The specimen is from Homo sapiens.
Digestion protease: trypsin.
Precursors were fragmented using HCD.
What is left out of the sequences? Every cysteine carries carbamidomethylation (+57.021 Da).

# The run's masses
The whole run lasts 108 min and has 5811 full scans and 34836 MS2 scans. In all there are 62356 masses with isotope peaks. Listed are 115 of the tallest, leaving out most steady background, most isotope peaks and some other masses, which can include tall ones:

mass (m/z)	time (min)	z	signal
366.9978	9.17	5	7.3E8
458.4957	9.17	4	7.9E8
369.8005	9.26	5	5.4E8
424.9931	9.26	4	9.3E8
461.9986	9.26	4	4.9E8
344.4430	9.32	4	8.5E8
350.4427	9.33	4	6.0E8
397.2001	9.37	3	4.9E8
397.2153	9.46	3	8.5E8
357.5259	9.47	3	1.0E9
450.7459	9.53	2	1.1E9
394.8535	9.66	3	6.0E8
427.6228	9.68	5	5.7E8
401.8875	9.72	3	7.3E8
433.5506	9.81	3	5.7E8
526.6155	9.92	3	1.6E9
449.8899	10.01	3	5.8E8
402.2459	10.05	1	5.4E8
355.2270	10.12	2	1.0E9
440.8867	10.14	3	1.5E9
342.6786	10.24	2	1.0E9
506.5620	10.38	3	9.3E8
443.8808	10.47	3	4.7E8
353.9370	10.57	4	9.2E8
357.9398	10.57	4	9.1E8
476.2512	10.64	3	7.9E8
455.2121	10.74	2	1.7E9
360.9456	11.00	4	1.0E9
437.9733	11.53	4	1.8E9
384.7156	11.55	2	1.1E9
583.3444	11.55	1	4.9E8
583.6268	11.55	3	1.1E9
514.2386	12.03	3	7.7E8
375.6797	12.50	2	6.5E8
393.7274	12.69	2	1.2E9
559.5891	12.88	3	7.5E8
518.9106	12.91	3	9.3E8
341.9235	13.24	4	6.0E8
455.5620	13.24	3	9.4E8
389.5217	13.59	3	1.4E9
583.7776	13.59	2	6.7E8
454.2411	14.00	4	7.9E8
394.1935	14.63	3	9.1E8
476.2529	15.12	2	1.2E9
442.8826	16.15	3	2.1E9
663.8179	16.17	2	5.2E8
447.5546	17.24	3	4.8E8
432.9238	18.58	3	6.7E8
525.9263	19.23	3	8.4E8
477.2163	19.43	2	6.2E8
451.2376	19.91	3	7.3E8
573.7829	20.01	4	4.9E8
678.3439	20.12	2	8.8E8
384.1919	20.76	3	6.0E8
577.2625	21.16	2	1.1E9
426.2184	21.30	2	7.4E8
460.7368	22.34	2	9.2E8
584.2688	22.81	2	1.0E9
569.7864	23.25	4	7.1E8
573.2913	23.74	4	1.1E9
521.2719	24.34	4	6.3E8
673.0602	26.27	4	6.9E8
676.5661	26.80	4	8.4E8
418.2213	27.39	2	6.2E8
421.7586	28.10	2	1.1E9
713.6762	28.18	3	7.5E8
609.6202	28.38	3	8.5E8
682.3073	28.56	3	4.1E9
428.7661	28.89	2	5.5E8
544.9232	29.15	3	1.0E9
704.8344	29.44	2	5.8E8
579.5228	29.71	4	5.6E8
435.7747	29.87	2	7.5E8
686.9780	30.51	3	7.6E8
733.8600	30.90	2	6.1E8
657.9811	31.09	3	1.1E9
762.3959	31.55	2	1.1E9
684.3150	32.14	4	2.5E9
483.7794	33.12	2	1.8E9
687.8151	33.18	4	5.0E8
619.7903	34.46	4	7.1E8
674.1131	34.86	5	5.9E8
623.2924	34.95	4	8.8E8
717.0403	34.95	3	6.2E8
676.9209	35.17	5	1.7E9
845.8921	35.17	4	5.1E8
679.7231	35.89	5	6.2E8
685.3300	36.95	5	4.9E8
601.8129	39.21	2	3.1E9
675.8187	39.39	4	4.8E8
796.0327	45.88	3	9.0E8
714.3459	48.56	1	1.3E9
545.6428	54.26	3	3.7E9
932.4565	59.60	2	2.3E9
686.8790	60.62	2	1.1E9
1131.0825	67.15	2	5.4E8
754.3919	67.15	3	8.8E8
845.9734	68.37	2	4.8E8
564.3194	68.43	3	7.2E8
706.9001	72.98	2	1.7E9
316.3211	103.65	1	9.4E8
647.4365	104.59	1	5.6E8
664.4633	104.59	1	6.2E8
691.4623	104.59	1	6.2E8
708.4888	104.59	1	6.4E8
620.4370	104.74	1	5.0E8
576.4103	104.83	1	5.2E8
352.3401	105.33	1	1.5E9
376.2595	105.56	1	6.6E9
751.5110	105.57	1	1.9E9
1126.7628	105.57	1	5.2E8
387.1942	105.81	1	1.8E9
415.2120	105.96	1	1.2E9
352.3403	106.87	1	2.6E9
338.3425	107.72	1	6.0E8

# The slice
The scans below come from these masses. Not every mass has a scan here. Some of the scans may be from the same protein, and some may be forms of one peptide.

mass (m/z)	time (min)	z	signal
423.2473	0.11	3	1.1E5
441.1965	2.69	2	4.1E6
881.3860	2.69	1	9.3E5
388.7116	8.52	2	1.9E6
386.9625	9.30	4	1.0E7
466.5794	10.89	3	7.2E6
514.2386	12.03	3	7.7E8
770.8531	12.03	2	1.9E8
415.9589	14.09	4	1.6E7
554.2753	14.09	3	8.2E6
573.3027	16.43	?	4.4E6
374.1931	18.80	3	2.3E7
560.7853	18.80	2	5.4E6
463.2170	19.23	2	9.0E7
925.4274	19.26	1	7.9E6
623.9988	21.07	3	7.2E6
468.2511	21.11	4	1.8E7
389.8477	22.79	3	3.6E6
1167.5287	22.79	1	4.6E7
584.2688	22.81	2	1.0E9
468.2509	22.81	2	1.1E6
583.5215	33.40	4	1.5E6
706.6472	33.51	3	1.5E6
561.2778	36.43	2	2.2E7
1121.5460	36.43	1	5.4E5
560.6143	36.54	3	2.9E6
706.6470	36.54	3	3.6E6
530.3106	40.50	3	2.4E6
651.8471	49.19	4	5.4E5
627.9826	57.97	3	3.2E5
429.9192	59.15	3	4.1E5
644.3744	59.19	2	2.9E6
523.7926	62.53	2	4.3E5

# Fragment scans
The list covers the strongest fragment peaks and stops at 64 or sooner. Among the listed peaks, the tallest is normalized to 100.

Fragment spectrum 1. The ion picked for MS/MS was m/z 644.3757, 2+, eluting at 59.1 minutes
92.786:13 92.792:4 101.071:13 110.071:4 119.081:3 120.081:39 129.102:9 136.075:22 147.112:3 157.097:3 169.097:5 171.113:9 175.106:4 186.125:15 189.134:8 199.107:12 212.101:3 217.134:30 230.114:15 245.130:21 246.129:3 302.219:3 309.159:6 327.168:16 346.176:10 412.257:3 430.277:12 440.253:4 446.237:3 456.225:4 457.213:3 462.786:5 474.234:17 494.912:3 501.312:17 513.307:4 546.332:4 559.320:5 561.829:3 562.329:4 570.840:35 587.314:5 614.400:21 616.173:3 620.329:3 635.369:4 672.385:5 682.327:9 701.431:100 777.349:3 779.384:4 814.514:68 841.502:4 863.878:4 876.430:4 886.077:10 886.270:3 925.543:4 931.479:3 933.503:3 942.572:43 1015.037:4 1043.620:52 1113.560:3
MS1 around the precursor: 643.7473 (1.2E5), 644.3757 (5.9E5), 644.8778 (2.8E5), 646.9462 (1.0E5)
Ions assigned: 189.134 (y1), 302.219 (y2), 430.277 (y3), 501.312 (y4), 614.400 (y5), 701.431 (y6), 814.514 (y7), 942.572 (y8), 1043.620 (y9), 570.840 (y10^2), 245.130 (b2), 346.176 (b3), 474.234 (b4), 587.314 (b5), 925.543 (y8-NH3), 462.786 (y8-H2O^2), 513.307 (y9-H2O^2), 561.829 (y10-H2O^2), 562.329 (y10-NH3^2), 456.225 (b4-H2O), 217.134 (a2), 446.237 (a4), 559.320 (a5), 635.369 (p-H2O^2), 171.113 (internal-PT-CO), 199.107 (internal-PT), 212.101 (internal-TQ-H2O), 230.114 (internal-TQ), 327.168 (internal-PTQ), 440.253 (internal-PTQI), 101.071 (immonium Q), 120.081 (immonium F)
Candidate sequences:
  FPTQISLAQLR[Methyl] 0.99

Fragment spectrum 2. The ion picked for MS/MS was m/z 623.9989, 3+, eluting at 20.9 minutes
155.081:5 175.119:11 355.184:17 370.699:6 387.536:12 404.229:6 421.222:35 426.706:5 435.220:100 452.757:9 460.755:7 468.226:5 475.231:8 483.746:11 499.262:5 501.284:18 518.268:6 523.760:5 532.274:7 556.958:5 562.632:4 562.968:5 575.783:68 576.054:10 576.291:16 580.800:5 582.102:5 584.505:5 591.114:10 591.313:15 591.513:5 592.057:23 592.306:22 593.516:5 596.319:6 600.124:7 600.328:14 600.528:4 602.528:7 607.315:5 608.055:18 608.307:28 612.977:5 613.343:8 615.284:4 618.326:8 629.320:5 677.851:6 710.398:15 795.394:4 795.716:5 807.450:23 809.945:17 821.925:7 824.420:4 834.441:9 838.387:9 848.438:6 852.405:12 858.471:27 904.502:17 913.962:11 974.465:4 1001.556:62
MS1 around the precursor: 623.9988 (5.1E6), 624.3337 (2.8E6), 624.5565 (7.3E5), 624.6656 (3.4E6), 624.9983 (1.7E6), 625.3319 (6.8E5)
Ions assigned: 175.119 (y1), 613.343 (y5), 710.398 (y6), 807.450 (y7), 404.229 (y7^2), 904.502 (y8), 452.757 (y8^2), 1001.556 (y9), 501.284 (y9^2), 821.925 (y16^2), 370.699 (b8^2), 435.220 (b9^2), 483.746 (b10^2), 532.274 (b11^2), 580.800 (b12^2), 629.320 (b13^2), 677.851 (b14^2), 848.438 (b17^2), 499.262 (y4-NH3), 596.319 (y5-NH3), 852.405 (b9-NH3), 426.706 (b9-NH3^2), 475.231 (b10-NH3^2), 523.760 (b11-NH3^2), 618.326 (p-NH3^3)
Candidate sequences:
  GR[Methyl]GGR[Methyl]GGNEPPPPPPPFR 0.85

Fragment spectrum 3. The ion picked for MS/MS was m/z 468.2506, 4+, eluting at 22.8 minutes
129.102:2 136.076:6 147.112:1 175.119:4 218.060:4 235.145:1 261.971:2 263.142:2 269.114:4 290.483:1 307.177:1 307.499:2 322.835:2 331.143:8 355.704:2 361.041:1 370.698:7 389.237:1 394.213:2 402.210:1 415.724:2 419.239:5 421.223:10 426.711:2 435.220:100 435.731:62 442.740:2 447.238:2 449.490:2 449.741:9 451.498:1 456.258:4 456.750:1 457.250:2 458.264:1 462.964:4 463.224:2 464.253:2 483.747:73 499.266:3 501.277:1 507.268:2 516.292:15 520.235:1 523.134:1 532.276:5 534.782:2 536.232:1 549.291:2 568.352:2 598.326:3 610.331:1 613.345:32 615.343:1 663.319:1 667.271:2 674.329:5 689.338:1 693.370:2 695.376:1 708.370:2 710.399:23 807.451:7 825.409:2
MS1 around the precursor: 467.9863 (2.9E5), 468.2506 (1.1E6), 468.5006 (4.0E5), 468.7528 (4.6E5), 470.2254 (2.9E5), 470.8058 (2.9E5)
Ions assigned: 175.119 (y1), 419.239 (y3), 516.292 (y4), 613.345 (y5), 307.177 (y5^2), 710.399 (y6), 355.704 (y6^2), 807.451 (y7), 501.277 (y9^2), 370.698 (b8^2), 435.220 (b9^2), 290.483 (b9^3), 483.747 (b10^2), 322.835 (b10^3), 532.276 (b11^2), 402.210 (y3-NH3), 499.266 (y4-NH3), 693.370 (y6-NH3), 426.711 (b9-NH3^2)
Candidate sequences:
  GRGGR[Dimethyl]GGNEPPPPPPPFR 0.40
  GR[Dimethyl]GGRGGNEPPPPPPPFR 0.40

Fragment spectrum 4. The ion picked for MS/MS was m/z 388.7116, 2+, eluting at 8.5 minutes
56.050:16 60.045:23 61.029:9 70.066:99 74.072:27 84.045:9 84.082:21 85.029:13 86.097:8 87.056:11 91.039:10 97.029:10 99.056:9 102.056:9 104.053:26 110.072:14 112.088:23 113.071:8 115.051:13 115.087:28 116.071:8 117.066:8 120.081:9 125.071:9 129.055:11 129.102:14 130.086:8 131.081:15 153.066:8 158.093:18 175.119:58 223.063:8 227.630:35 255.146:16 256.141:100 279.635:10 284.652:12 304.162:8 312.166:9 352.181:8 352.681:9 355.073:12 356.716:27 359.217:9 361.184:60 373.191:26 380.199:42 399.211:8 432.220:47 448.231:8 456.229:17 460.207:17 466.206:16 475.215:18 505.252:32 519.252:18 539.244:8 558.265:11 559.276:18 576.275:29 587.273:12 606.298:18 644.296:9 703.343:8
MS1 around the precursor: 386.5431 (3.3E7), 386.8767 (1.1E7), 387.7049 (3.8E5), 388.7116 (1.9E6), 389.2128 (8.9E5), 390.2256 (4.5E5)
Ions assigned: 175.119 (y1), 606.298 (y6), 448.231 (b4), 505.252 (b5), 158.093 (y1-NH3), 255.146 (y2-NH3), 312.166 (y3-NH3), 380.199 (p-NH3^2), 70.066 (immonium P), 112.088 (immonium R-NH3)
Candidate sequences:
  R[Methyl]GGYGPR 0.95

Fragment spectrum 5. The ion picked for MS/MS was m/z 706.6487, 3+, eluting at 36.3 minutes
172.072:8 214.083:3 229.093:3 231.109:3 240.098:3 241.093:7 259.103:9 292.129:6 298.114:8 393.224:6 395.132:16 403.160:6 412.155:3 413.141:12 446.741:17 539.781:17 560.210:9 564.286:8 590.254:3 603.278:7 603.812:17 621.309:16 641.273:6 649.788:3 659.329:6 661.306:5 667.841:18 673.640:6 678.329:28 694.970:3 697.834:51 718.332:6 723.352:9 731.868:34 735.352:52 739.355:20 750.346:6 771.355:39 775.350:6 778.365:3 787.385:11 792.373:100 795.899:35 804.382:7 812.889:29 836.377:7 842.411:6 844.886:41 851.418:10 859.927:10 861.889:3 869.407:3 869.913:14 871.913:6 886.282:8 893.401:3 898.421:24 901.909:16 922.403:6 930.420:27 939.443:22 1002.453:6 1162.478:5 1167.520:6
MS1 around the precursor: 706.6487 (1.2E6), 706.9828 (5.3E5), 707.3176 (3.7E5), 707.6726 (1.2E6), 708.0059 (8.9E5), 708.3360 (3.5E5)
Ions assigned: 393.224 (y3), 564.286 (y5), 621.309 (y6), 678.329 (y7), 735.352 (y8), 792.373 (y9), 939.443 (y10), 1167.520 (y13), 697.834 (y15^2), 771.355 (y16^2), 844.886 (y17^2), 901.909 (y18^2), 930.420 (y19^2), 1002.453 (y21^2), 172.072 (b3), 259.103 (b4), 590.254 (b13^2), 661.306 (y7-NH3), 718.332 (y8-NH3), 775.350 (y9-NH3), 739.355 (y16-CH4SO^2), 812.889 (y17-CH4SO^2), 836.377 (y17-NH3^2), 869.913 (y18-CH4SO^2), 893.401 (y18-NH3^2), 898.421 (y19-CH4SO^2), 241.093 (b4-H2O), 298.114 (b5-H2O), 412.155 (b6-H2O), 413.141 (b6-NH3), 560.210 (b7-NH3), 1162.478 (b13-NH3), 231.109 (a4), 229.093 (internal-GGN)
Candidate sequences:
  GGGSGNFM[Oxidation]GR[Methyl]GGNFGGGGGNFGR[Methyl] 0.85

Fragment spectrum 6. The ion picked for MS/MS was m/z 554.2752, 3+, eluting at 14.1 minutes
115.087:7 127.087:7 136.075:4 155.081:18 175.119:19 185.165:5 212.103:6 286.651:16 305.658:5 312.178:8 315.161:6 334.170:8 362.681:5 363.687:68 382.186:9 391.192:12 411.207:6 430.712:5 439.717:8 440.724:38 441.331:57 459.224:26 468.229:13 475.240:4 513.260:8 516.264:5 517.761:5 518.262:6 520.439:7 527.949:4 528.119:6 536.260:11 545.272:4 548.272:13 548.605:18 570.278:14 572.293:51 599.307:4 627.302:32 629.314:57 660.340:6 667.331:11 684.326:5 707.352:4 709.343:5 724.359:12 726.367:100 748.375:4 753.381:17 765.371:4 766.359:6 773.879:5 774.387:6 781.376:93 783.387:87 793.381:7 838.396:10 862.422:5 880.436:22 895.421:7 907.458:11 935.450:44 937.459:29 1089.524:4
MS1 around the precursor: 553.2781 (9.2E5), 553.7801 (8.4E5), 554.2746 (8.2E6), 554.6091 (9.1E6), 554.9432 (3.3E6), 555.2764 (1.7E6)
Ions assigned: 175.119 (y1), 312.178 (y2), 475.240 (y3), 572.293 (y4), 286.651 (y4^2), 629.314 (y5), 315.161 (y5^2), 726.367 (y6), 363.687 (y6^2), 783.387 (y7), 880.436 (y8), 440.724 (y8^2), 937.459 (y9), 517.761 (y10^2), 516.264 (y15^3), 212.103 (b3), 513.260 (b5), 570.278 (b6), 627.302 (b7), 724.359 (b8), 362.681 (b8^2), 781.376 (b9), 391.192 (b9^2), 439.717 (b10^2), 935.450 (b11), 468.229 (b11^2), 1089.524 (b13), 709.343 (y6-NH3), 766.359 (y7-NH3), 765.371 (y15-NH3^2), 382.186 (b9-H2O^2), 430.712 (b10-H2O^2), 459.224 (b11-H2O^2), 536.260 (b13-H2O^2), 599.307 (a7), 753.381 (a9), 907.458 (a11), 548.272 (p-H2O^3), 548.605 (p-NH3^3), 127.087 (internal-GP-CO), 155.081 (internal-GP), 136.075 (immonium Y), 518.262 (y10^2 isotope)
Candidate sequences:
  GGPMR[Methyl]GGPGPGPGPYHR 0.99

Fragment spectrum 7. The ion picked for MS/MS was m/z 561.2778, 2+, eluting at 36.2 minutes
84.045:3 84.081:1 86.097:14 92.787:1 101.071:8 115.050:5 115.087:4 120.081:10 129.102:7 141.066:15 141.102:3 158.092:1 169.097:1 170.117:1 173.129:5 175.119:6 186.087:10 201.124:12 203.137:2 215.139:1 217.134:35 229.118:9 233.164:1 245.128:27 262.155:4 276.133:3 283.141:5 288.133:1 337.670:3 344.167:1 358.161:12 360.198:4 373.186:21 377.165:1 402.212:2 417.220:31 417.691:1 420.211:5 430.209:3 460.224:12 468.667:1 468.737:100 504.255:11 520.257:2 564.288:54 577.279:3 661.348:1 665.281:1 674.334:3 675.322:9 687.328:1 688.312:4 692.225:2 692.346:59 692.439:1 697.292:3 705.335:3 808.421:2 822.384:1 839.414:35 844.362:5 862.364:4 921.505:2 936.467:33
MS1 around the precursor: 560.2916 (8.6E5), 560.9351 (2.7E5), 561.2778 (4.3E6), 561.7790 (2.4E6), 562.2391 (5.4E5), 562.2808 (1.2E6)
Ions assigned: 175.119 (y1), 360.198 (y3), 417.220 (y4), 564.288 (y5), 692.346 (y6), 839.414 (y7), 420.211 (y7^2), 936.467 (y8), 468.737 (y8^2), 504.255 (y9^2), 115.050 (b2), 186.087 (b3), 283.141 (b4), 430.209 (b5), 705.335 (b7), 675.322 (y6-NH3), 822.384 (y7-NH3), 460.224 (y8-NH3^2), 687.328 (b7-H2O), 688.312 (b7-NH3), 158.092 (a3), 402.212 (a5), 141.102 (internal-AP-CO), 169.097 (internal-AP), 217.134 (internal-PF-CO), 245.128 (internal-PF), 276.133 (internal-FQ), 373.186 (internal-PFQ), 520.257 (internal-PFQF), 577.279 (internal-PFQFG), 84.045 (immonium Q-NH3), 101.071 (immonium Q), 120.081 (immonium F)
Candidate sequences:
  GGAPFQFGGQR 0.99

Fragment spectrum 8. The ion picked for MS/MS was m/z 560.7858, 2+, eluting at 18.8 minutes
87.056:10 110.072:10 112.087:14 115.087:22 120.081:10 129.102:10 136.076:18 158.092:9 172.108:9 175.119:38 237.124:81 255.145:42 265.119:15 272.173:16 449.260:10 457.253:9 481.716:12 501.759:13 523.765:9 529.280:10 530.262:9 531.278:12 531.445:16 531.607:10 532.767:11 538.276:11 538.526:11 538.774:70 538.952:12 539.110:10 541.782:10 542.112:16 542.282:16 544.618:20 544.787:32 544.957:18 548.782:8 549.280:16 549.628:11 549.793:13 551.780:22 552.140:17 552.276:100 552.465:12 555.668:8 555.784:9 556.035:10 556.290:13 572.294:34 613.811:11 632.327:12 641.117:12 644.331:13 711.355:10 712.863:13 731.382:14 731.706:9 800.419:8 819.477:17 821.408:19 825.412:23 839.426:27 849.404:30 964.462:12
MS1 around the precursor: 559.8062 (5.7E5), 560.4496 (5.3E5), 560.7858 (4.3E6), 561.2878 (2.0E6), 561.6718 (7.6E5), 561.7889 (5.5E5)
Ions assigned: 175.119 (y1), 272.173 (y2), 572.294 (y5), 265.119 (b2), 549.280 (b5), 849.404 (b8), 158.092 (y1-NH3), 255.145 (y2-NH3), 839.426 (y8-NH3), 237.124 (a2), 821.408 (a8), 551.780 (p-H2O^2), 552.276 (p-NH3^2), 112.087 (immonium R-NH3), 136.076 (immonium Y)
Candidate sequences:
  TYGGR[Methyl]GGWPR 0.90

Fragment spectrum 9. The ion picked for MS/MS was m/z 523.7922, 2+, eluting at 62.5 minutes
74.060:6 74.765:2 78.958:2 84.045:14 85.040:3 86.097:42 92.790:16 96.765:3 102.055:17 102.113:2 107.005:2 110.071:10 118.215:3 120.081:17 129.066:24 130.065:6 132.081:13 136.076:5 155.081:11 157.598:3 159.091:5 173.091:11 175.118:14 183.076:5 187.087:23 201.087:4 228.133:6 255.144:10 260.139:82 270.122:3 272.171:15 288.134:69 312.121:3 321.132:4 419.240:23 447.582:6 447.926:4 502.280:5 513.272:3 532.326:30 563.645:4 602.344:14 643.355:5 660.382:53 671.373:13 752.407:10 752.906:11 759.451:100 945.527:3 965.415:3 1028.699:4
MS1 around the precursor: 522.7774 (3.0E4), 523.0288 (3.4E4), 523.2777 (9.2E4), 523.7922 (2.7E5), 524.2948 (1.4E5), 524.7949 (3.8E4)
Ions assigned: 175.118 (y1), 272.171 (y2), 419.240 (y3), 532.326 (y4), 660.382 (y5), 759.451 (y6), 945.527 (y7), 288.134 (b2), 255.144 (y2-NH3), 643.355 (y5-NH3), 270.122 (b2-H2O), 74.060 (a1), 260.139 (a2), 228.133 (internal-VQ), 84.045 (immonium Q-NH3), 86.097 (immonium L/I), 120.081 (immonium F), 159.091 (immonium W)
Candidate sequences:
  TWVQLFPR 0.99

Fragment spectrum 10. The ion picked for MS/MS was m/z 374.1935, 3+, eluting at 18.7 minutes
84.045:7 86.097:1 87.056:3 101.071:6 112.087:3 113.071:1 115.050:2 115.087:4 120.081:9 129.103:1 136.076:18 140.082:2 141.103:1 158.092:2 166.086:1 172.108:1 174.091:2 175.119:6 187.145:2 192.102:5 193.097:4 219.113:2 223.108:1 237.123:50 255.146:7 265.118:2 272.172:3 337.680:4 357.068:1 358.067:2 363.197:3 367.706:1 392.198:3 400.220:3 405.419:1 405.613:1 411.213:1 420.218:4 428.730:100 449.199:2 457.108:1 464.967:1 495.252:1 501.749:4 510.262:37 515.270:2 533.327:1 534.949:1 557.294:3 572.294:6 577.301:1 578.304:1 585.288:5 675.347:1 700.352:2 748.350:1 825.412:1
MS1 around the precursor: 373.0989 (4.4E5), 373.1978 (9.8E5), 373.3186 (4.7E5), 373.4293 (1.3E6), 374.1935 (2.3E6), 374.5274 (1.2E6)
The same neutral mass as scan 8, at another charge and at about the same time. The peaks in common include scan 8's b2, y1, y2 and y5.
Ions assigned: 175.119 (y1), 272.172 (y2), 515.270 (y4), 572.294 (y5), 400.220 (y7^2), 428.730 (y8^2), 510.262 (y9^2), 265.118 (b2), 158.092 (y1-NH3), 255.146 (y2-NH3), 363.197 (y6-NH3^2), 420.218 (y8-NH3^2), 501.749 (y9-NH3^2), 237.123 (a2), 87.056 (internal-GG-CO), 115.050 (internal-GG), 112.087 (immonium R-NH3), 136.076 (immonium Y)
Candidate sequences:
  TYGGR[Methyl]GGWPR 0.99

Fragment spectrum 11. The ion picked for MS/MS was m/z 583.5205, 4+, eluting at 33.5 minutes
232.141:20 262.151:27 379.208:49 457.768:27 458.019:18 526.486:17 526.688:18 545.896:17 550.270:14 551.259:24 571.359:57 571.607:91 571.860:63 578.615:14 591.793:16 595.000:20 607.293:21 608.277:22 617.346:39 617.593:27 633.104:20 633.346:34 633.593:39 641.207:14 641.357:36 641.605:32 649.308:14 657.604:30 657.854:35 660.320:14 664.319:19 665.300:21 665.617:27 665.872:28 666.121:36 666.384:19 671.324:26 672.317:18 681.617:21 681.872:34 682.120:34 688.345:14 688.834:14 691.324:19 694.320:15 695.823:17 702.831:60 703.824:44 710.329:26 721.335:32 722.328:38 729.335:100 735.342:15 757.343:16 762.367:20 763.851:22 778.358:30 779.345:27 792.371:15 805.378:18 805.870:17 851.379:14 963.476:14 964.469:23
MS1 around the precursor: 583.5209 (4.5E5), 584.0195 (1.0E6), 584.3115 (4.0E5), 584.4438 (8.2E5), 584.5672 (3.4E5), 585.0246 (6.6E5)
Ions assigned: 232.141 (y2), 379.208 (y3), 550.270 (y5), 607.293 (y6), 664.319 (y7), 721.335 (y8), 778.358 (y9), 757.343 (y16^2), 671.324 (b8), 703.824 (b15^2), 805.870 (b17^2)
Candidate sequences:
  GR[Dimethyl]GGGSGNFM[Oxidation]GRGGNFGGGGGNFGR 0.35

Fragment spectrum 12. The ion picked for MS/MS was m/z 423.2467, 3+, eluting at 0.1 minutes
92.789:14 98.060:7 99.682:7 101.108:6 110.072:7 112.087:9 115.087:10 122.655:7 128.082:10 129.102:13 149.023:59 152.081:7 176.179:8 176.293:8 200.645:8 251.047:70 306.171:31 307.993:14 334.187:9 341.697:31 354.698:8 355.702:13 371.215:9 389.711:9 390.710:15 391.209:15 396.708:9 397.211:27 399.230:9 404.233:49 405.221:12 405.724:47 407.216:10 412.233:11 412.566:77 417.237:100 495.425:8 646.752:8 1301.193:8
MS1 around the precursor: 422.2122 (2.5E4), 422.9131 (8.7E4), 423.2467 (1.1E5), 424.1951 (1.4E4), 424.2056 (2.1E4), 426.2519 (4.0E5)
Ions assigned: none
Candidate sequences: none found

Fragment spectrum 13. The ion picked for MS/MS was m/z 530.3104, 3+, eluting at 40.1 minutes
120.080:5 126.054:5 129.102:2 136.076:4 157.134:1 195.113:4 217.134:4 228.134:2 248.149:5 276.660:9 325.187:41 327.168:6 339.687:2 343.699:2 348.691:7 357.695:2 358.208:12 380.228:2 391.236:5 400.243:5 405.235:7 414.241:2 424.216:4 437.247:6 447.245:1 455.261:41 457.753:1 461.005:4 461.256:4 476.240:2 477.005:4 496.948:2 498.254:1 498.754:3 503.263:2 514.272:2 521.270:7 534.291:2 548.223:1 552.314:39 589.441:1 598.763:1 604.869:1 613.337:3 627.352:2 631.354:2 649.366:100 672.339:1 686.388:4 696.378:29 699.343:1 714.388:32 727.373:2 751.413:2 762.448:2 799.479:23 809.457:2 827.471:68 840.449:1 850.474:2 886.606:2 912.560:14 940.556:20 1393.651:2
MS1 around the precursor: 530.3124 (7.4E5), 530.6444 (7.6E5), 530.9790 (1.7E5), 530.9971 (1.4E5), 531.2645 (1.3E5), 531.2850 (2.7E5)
Ions assigned: 358.208 (y4), 455.261 (y5), 228.134 (y5^2), 552.314 (y6), 276.660 (y6^2), 649.366 (y7), 325.187 (y7^2), 762.448 (y8), 514.272 (b6), 627.352 (b7), 714.388 (b8), 357.695 (b8^2), 827.471 (b9), 414.241 (b9^2), 940.556 (b10), 129.102 (y1-H2O), 696.378 (b8-H2O), 348.691 (b8-H2O^2), 809.457 (b9-H2O), 405.235 (b9-H2O^2), 686.388 (a8), 799.479 (a9), 912.560 (a10), 195.113 (internal-PP), 503.263 (internal-PPPPGG)
Candidate sequences:
  TAR[Methyl]GGGLSLLPPPPGGK 0.99

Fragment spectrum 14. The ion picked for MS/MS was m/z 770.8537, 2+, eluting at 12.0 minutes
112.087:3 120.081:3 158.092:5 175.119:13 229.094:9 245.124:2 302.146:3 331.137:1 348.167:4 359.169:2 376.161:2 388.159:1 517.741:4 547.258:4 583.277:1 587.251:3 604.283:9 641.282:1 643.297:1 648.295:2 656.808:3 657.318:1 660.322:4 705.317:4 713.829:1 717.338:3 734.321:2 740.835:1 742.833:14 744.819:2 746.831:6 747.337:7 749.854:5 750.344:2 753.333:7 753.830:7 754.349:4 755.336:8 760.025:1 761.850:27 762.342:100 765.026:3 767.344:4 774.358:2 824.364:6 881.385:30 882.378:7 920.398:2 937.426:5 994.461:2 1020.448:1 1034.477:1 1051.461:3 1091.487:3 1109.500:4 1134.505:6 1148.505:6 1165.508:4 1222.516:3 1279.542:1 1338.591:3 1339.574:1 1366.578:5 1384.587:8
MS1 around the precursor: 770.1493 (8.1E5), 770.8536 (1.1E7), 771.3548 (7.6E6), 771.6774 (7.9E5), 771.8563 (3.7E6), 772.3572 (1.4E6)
Ions assigned: 175.119 (y1), 547.258 (y7), 604.283 (y8), 767.344 (y9), 824.364 (y10), 881.385 (y11), 583.277 (y14^2), 656.808 (y15^2), 713.829 (y16^2), 229.094 (b3), 376.161 (b4), 660.322 (b7), 717.338 (b8), 774.358 (b9), 937.426 (b10), 994.461 (b11), 1051.461 (b12), 1165.508 (b14), 1222.516 (b15), 1279.542 (b16), 1366.578 (b17), 158.092 (y1-NH3), 245.124 (y2-NH3), 302.146 (y3-NH3), 359.169 (y4-NH3), 587.251 (y8-NH3), 1034.477 (y12-NH3), 517.741 (y12-NH3^2), 648.295 (y15-NH3^2), 705.317 (y16-NH3^2), 643.297 (b7-NH3), 920.398 (b10-NH3), 1148.505 (b14-NH3), 348.167 (a4), 1338.591 (a17), 761.850 (p-H2O^2), 762.342 (p-NH3^2), 112.087 (immonium R-NH3), 120.081 (immonium F)
Candidate sequences:
  GGNFGGR[Methyl]GGYGGGGGGSR 0.99

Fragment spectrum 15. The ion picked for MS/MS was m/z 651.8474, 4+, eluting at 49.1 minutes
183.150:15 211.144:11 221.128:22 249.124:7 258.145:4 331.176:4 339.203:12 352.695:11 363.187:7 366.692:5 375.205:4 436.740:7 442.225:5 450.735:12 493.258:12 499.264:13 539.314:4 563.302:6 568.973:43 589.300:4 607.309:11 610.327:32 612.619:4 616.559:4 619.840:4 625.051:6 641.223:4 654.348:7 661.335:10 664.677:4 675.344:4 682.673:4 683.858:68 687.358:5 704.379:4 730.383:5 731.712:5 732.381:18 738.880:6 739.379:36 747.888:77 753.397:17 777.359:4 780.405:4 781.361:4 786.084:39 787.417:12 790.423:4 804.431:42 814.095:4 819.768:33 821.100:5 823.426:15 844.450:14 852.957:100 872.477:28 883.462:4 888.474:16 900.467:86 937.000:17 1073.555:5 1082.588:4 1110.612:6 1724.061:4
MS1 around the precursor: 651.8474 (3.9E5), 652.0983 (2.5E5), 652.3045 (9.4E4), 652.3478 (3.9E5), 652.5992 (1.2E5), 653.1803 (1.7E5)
Ions assigned: 363.187 (y3), 607.309 (y5), 610.327 (y12^2), 683.858 (y13^2), 747.888 (y14^2), 804.431 (y15^2), 852.957 (y16^2), 568.973 (y16^3), 888.474 (y17^2), 937.000 (y18^2), 786.084 (y22^3), 819.768 (y23^3), 249.124 (b2), 661.335 (b5), 331.176 (b5^2), 732.381 (b6), 366.692 (b6^2), 900.467 (b8), 450.735 (b8^2), 499.264 (b9^2), 1110.612 (b10), 619.840 (b11^2), 258.145 (y2-H2O), 589.300 (y5-H2O), 675.344 (y13-NH3^2), 738.880 (y14-H2O^2), 739.379 (y14-NH3^2), 844.450 (y16-NH3^2), 442.225 (b8-NH3^2), 221.128 (a2), 704.379 (a6), 872.477 (a8), 183.150 (internal-PL-CO), 211.144 (internal-PL), 339.203 (internal-PLQ), 375.205 (internal-FGGL)
Candidate sequences:
  FTNQR[Methyl]APAPLQFGGLR[Methyl]GSAPFSEK 0.85

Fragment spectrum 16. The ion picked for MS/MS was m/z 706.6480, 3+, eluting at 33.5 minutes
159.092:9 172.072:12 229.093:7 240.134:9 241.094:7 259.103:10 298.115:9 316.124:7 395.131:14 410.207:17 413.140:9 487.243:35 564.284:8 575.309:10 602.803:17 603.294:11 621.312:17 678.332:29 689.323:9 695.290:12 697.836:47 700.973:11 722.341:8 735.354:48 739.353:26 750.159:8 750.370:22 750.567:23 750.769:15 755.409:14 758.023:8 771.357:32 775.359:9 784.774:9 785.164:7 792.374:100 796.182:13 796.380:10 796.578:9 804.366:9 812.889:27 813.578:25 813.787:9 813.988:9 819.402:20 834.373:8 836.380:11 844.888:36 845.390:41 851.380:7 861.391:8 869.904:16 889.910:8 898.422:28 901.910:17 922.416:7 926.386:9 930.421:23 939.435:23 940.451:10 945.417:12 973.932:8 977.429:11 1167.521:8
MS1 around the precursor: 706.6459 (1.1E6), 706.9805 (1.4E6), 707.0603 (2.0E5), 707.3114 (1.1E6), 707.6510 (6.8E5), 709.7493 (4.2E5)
Same precursor as scan 5, but 3 min earlier. Recurring here: scan 5's y9, y10, y13, y15^2, y16^2, y17^2, y18^2 and y19^2.
Ions assigned: 564.284 (y5), 621.312 (y6), 678.332 (y7), 735.354 (y8), 792.374 (y9), 939.435 (y10), 1167.521 (y13), 697.836 (y15^2), 771.357 (y16^2), 844.888 (y17^2), 901.910 (y18^2), 930.421 (y19^2), 973.932 (y20^2), 172.072 (b3), 259.103 (b4), 316.124 (b5), 922.416 (y10-NH3), 689.323 (y15-NH3^2), 739.353 (y16-CH4SO^2), 812.889 (y17-CH4SO^2), 836.380 (y17-NH3^2), 869.904 (y18-CH4SO^2), 898.422 (y19-CH4SO^2), 241.094 (b4-H2O), 298.115 (b5-H2O), 413.140 (b6-NH3), 700.973 (p-NH3^3), 229.093 (internal-GGN), 845.390 (y17^2 isotope)
Candidate sequences:
  GGGSGNFM[Oxidation]GR[Methyl]GGNFGGGGGNFGR[Methyl] 0.85

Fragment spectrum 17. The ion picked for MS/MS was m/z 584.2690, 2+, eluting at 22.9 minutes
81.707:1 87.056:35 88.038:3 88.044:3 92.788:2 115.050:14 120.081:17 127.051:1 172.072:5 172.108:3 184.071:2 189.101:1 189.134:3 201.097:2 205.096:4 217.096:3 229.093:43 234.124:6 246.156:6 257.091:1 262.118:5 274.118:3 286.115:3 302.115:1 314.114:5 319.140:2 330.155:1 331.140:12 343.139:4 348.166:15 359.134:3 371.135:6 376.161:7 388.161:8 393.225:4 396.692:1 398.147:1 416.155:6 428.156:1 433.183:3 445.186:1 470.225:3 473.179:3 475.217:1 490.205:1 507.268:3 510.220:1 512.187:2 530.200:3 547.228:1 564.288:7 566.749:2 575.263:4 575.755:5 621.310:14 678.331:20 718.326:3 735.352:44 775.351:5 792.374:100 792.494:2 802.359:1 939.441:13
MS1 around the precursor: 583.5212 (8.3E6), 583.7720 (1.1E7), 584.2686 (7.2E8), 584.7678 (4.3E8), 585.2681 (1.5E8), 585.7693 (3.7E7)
Compared with scan 16, this peptide measures about 950.40 Da lighter. Recurring here: that scan's y5, y6, y7, y8, y9 and y10.
Ions assigned: 189.134 (y1), 246.156 (y2), 393.225 (y3), 507.268 (y4), 564.288 (y5), 621.310 (y6), 678.331 (y7), 735.352 (y8), 792.374 (y9), 396.692 (y9^2), 939.441 (y10), 470.225 (y10^2), 115.050 (b2), 229.093 (b3), 376.161 (b4), 433.183 (b5), 490.205 (b6), 547.228 (b7), 172.108 (y1-NH3), 718.326 (y8-NH3), 775.351 (y9-NH3), 359.134 (b4-NH3), 416.155 (b5-NH3), 473.179 (b6-NH3), 530.200 (b7-NH3), 87.056 (a2), 201.097 (a3), 348.166 (a4), 575.263 (p-H2O^2), 575.755 (p-NH3^2), 172.072 (internal-GN), 205.096 (internal-FG), 234.124 (internal-NF-CO), 262.118 (internal-NF), 286.115 (internal-GGGN), 319.140 (internal-GNF), 120.081 (immonium F)
Candidate sequences:
  GGNFGGGGGNFGR[Methyl] 0.99

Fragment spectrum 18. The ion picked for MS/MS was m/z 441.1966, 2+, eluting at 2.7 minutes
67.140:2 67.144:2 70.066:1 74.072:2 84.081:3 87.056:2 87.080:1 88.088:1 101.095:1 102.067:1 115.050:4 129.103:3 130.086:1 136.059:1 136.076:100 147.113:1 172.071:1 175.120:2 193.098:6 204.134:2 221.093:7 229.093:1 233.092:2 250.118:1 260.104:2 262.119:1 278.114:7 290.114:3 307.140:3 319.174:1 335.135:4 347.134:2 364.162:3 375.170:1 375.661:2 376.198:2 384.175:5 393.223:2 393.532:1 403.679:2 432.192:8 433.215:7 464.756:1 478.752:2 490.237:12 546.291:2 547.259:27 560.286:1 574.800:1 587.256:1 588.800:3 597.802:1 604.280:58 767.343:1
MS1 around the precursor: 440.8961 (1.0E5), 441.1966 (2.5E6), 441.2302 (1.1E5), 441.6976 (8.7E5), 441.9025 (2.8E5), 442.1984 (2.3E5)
Against scan 14, the neutral mass is about 659.31 Da lighter. Recurring here: scan 14's y1, y7, y8 and y9. Shifted by that mass, divided by the ion's charge: scan 14's b10 to 278.114 (b3 here), y16^2 to 384.175 (y9^2 here).
Ions assigned: 175.120 (y1), 319.174 (y3), 376.198 (y4), 433.215 (y5), 490.237 (y6), 547.259 (y7), 604.280 (y8), 767.343 (y9), 384.175 (y9^2), 115.050 (b2), 278.114 (b3), 335.135 (b4), 587.256 (y8-NH3), 375.170 (y9-H2O^2), 375.661 (y9-NH3^2), 403.679 (y10-H2O^2), 260.104 (b3-H2O), 87.056 (a2), 250.118 (a3), 307.140 (a4), 432.192 (p-H2O^2), 172.071 (internal-GGG), 193.098 (internal-GY-CO), 221.093 (internal-GY), 229.093 (internal-GGGG), 136.076 (immonium Y)
Candidate sequences:
  GGYGGGGGGSR 0.99

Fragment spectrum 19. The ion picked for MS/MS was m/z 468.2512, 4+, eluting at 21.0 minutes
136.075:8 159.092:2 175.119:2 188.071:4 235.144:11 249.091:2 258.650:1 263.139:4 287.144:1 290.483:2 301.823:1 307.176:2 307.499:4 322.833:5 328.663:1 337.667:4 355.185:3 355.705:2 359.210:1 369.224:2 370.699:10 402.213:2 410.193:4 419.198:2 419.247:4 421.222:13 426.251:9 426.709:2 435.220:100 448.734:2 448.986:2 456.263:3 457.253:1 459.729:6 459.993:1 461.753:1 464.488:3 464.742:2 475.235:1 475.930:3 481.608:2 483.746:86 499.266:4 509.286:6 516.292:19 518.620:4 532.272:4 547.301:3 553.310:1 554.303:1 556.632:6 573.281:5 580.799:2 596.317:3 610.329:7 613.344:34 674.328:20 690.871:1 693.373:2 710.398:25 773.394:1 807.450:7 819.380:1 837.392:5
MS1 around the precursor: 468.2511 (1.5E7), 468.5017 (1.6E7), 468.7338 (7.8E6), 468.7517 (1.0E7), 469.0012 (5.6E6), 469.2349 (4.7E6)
Ions assigned: 175.119 (y1), 516.292 (y4), 258.650 (y4^2), 613.344 (y5), 307.176 (y5^2), 710.398 (y6), 355.705 (y6^2), 807.450 (y7), 370.699 (b8^2), 435.220 (b9^2), 290.483 (b9^3), 483.746 (b10^2), 322.833 (b10^3), 532.272 (b11^2), 355.185 (b11^3), 580.799 (b12^2), 402.213 (y3-NH3), 499.266 (y4-NH3), 596.317 (y5-NH3), 693.373 (y6-NH3), 426.709 (b9-NH3^2), 475.235 (b10-NH3^2)
Candidate sequences:
  GRGGR[Dimethyl]GGNEPPPPPPPFR 0.40
  GR[Dimethyl]GGRGGNEPPPPPPPFR 0.40

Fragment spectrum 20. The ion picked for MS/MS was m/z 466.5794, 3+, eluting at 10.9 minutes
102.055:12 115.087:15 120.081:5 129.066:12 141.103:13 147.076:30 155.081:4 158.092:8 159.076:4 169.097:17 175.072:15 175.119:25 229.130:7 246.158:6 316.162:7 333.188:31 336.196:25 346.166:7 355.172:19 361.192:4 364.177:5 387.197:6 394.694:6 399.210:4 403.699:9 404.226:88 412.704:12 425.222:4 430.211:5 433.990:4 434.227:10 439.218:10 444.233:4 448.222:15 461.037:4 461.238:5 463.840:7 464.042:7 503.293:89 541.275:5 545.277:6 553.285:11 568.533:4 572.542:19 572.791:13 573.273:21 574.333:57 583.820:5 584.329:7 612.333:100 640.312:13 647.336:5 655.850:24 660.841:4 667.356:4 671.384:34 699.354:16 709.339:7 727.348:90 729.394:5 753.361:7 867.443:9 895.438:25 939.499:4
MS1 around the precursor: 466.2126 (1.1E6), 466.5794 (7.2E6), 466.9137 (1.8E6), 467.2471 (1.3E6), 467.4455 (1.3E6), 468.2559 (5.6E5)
Ions assigned: 175.119 (y1), 246.158 (y2), 333.188 (y3), 404.226 (y4), 503.293 (y5), 574.333 (y6), 671.384 (y7), 336.196 (y7^2), 939.499 (y11), 583.820 (y13^2), 612.333 (y14^2), 655.850 (y15^2), 175.072 (b2), 573.273 (b7), 727.348 (b9), 364.177 (b9^2), 412.704 (b10^2), 895.438 (b11), 448.222 (b11^2), 158.092 (y1-NH3), 229.130 (y2-NH3), 316.162 (y3-NH3), 387.197 (y4-NH3), 647.336 (y15-NH3^2), 709.339 (b9-H2O), 355.172 (b9-H2O^2), 403.699 (b10-H2O^2), 439.218 (b11-H2O^2), 147.076 (a2), 545.277 (a7), 699.354 (a9), 867.443 (a11), 141.103 (internal-PA-CO), 155.081 (internal-GP), 159.076 (internal-AS), 169.097 (internal-PA)
Candidate sequences:
  SSGGR[Methyl]GGPGPAVASAR 0.99

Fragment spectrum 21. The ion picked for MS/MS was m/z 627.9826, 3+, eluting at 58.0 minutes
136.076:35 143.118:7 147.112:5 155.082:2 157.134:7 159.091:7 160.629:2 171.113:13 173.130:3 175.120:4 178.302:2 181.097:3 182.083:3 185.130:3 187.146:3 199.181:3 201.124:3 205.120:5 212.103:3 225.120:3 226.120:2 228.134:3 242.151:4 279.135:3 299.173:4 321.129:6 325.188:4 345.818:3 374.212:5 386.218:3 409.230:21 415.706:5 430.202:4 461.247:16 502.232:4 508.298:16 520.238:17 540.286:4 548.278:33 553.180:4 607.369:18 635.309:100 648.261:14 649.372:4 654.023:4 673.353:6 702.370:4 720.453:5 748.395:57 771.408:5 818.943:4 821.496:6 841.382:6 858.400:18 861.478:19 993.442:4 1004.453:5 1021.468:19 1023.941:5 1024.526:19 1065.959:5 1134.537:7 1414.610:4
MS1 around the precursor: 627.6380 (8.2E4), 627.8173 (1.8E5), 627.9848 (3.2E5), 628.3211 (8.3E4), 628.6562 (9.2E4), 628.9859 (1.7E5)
Ions assigned: 374.212 (y3), 461.247 (y4), 548.278 (y5), 635.309 (y6), 748.395 (y7), 861.478 (y8), 1024.526 (y9), 185.130 (b2), 299.173 (b3), 648.261 (b6), 858.400 (b8), 1021.468 (b9), 1134.537 (b10), 841.382 (b8-NH3), 1004.453 (b9-NH3), 157.134 (a2), 173.130 (internal-LS-CO), 201.124 (internal-LS), 228.134 (internal-LN), 136.076 (immonium Y)
Candidate sequences:
  ALNSDM[Oxidation]PLYILSSSQGR[Methyl] 0.99

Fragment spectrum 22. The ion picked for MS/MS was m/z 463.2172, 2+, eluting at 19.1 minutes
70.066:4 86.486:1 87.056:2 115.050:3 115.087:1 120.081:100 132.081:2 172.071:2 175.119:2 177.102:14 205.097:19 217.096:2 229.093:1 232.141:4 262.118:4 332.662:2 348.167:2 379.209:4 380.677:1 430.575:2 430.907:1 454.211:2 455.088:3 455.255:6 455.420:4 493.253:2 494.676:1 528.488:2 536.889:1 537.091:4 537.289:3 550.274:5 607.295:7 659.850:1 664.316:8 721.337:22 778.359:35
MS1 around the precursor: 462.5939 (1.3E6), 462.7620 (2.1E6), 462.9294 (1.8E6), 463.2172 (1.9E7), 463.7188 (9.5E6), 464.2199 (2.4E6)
Compared with scan 17, the neutral mass is about 242.10 Da lighter. Shifted by that mass: that scan's y6 to 379.209 (y3 here), y8 to 493.253 (y4 here), y9 to 550.274 (y5 here).
Ions assigned: 175.119 (y1), 232.141 (y2), 379.209 (y3), 493.253 (y4), 550.274 (y5), 607.295 (y6), 664.316 (y7), 332.662 (y7^2), 721.337 (y8), 778.359 (y9), 205.097 (b2), 262.118 (b3), 177.102 (a2), 454.211 (p-H2O^2), 115.050 (internal-GG), 172.071 (internal-GN), 229.093 (internal-GGN), 87.056 (immonium N), 120.081 (immonium F)
Candidate sequences:
  FGGGGGNFGR 0.99

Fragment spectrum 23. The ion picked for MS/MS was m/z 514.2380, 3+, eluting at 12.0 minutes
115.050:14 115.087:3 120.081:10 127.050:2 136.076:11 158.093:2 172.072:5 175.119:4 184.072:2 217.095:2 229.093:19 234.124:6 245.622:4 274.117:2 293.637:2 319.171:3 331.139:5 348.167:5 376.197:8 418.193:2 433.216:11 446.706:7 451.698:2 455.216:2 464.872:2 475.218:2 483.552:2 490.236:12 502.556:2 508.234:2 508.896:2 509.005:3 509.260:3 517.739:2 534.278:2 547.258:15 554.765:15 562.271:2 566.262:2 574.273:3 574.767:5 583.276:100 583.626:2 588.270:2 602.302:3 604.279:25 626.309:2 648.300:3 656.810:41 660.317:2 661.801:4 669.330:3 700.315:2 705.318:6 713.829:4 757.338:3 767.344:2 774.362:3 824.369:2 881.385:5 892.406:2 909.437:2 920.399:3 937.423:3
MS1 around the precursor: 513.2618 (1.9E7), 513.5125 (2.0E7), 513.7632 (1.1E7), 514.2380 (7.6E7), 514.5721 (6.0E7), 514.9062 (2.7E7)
The same neutral mass as scan 14, at another charge and at about the same time. Recurring here: scan 14's y7, y8, y9, y10, y11, y14^2, y15^2 and y16^2.
Ions assigned: 175.119 (y1), 319.171 (y3), 376.197 (y4), 433.216 (y5), 490.236 (y6), 245.622 (y6^2), 547.258 (y7), 604.279 (y8), 767.344 (y9), 824.369 (y10), 881.385 (y11), 554.765 (y13^2), 583.276 (y14^2), 656.810 (y15^2), 713.829 (y16^2), 115.050 (b2), 229.093 (b3), 660.317 (b7), 774.362 (b9), 937.423 (b10), 158.093 (y1-NH3), 293.637 (y8-H2O^2), 517.739 (y12-NH3^2), 574.273 (y14-H2O^2), 574.767 (y14-NH3^2), 648.300 (y15-NH3^2), 705.318 (y16-NH3^2), 700.315 (b8-NH3), 757.338 (b9-NH3), 920.399 (b10-NH3), 909.437 (a10), 508.234 (p-H2O^3), 172.072 (internal-GN), 120.081 (immonium F), 136.076 (immonium Y)
Candidate sequences:
  GGNFGGR[Methyl]GGYGGGGGGSR 0.99

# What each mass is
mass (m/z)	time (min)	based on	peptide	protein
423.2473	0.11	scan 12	no label	-
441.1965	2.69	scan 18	GGYGGGGGGSR	HNRNPA3
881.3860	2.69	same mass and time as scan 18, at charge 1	GGYGGGGGGSR	HNRNPA3
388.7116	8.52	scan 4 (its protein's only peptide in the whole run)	R[Methyl]GGYGPR	CLASRP (rests on one peptide)
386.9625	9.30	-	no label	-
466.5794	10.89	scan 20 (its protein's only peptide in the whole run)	SSGGR[Methyl]GGPGPAVASAR	ZFTA (rests on one peptide)
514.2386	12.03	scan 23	GGNFGGR[Methyl]GGYGGGGGGSR	HNRNPA3
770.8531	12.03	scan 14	GGNFGGR[Methyl]GGYGGGGGGSR	HNRNPA3
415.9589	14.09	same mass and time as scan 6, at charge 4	GGPMR[Methyl]GGPGPGPGPYHR	PPP1R10
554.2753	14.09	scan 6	GGPMR[Methyl]GGPGPGPGPYHR	PPP1R10
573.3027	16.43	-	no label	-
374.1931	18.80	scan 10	TYGGR[Methyl]GGWPR	SRSF9
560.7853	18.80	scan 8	TYGGR[Methyl]GGWPR	SRSF9
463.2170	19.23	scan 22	FGGGGGNFGR	HNRNPA3
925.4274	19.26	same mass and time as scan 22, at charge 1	FGGGGGNFGR	HNRNPA3
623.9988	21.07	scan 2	GR[Methyl]GGR[Methyl]GGNEPPPPPPPFR	PPP1R10
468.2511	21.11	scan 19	GRGGR[Dimethyl]GGNEPPPPPPPFR (site uncertain)	PPP1R10
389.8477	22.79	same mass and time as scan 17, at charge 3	GGNFGGGGGNFGR[Methyl]	HNRNPA3
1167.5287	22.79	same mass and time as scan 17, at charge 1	GGNFGGGGGNFGR[Methyl]	HNRNPA3
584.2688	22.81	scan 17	GGNFGGGGGNFGR[Methyl]	HNRNPA3
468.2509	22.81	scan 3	GRGGR[Dimethyl]GGNEPPPPPPPFR (site uncertain)	PPP1R10
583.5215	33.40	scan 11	GR[Dimethyl]GGGSGNFM[Oxidation]GRGGNFGGGGGNFGR (only a guess)	HNRNPA3, if the peptide is right
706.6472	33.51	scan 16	GGGSGNFM[Oxidation]GR[Methyl]GGNFGGGGGNFGR[Methyl]	HNRNPA3
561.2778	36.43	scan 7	GGAPFQFGGQR	DIDO1
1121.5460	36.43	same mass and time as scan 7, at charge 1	GGAPFQFGGQR	DIDO1
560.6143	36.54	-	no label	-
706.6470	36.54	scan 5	GGGSGNFM[Oxidation]GR[Methyl]GGNFGGGGGNFGR[Methyl]	HNRNPA3
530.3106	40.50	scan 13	TAR[Methyl]GGGLSLLPPPPGGK	NECAP1
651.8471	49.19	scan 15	FTNQR[Methyl]APAPLQFGGLR[Methyl]GSAPFSEK	DIDO1
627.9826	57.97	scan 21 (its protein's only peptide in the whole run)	ALNSDM[Oxidation]PLYILSSSQGR[Methyl]	SMG8 (rests on one peptide)
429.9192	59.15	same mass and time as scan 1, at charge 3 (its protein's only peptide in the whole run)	FPTQISLAQLR[Methyl]	TRIM24 (rests on one peptide)
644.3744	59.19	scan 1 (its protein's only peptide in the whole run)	FPTQISLAQLR[Methyl]	TRIM24 (rests on one peptide)
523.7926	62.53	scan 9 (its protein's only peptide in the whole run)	TWVQLFPR	TRRAP (rests on one peptide)

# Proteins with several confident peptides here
- Scans 2, 3, 6 and 19: 2 peptides of Serine/threonine-protein phosphatase 1 regulatory subunit 10 (PPP1R10, Q96QC0). These scans cover residues 689-723 of its 940 residues.
- Scans 5, 14, 16, 17, 18, 22 and 23: 5 peptides of Heterogeneous nuclear ribonucleoprotein A3 (HNRNPA3, P51991). These scans cover residues 217-257 of its 378 residues. Scan 11 may belong here too.
- Scans 7 and 15: 2 peptides of Death-inducer obliterator 1 (DIDO1, Q9BTC0). These scans cover residues 1883-1893 and 1978-2001 of its 2240 residues.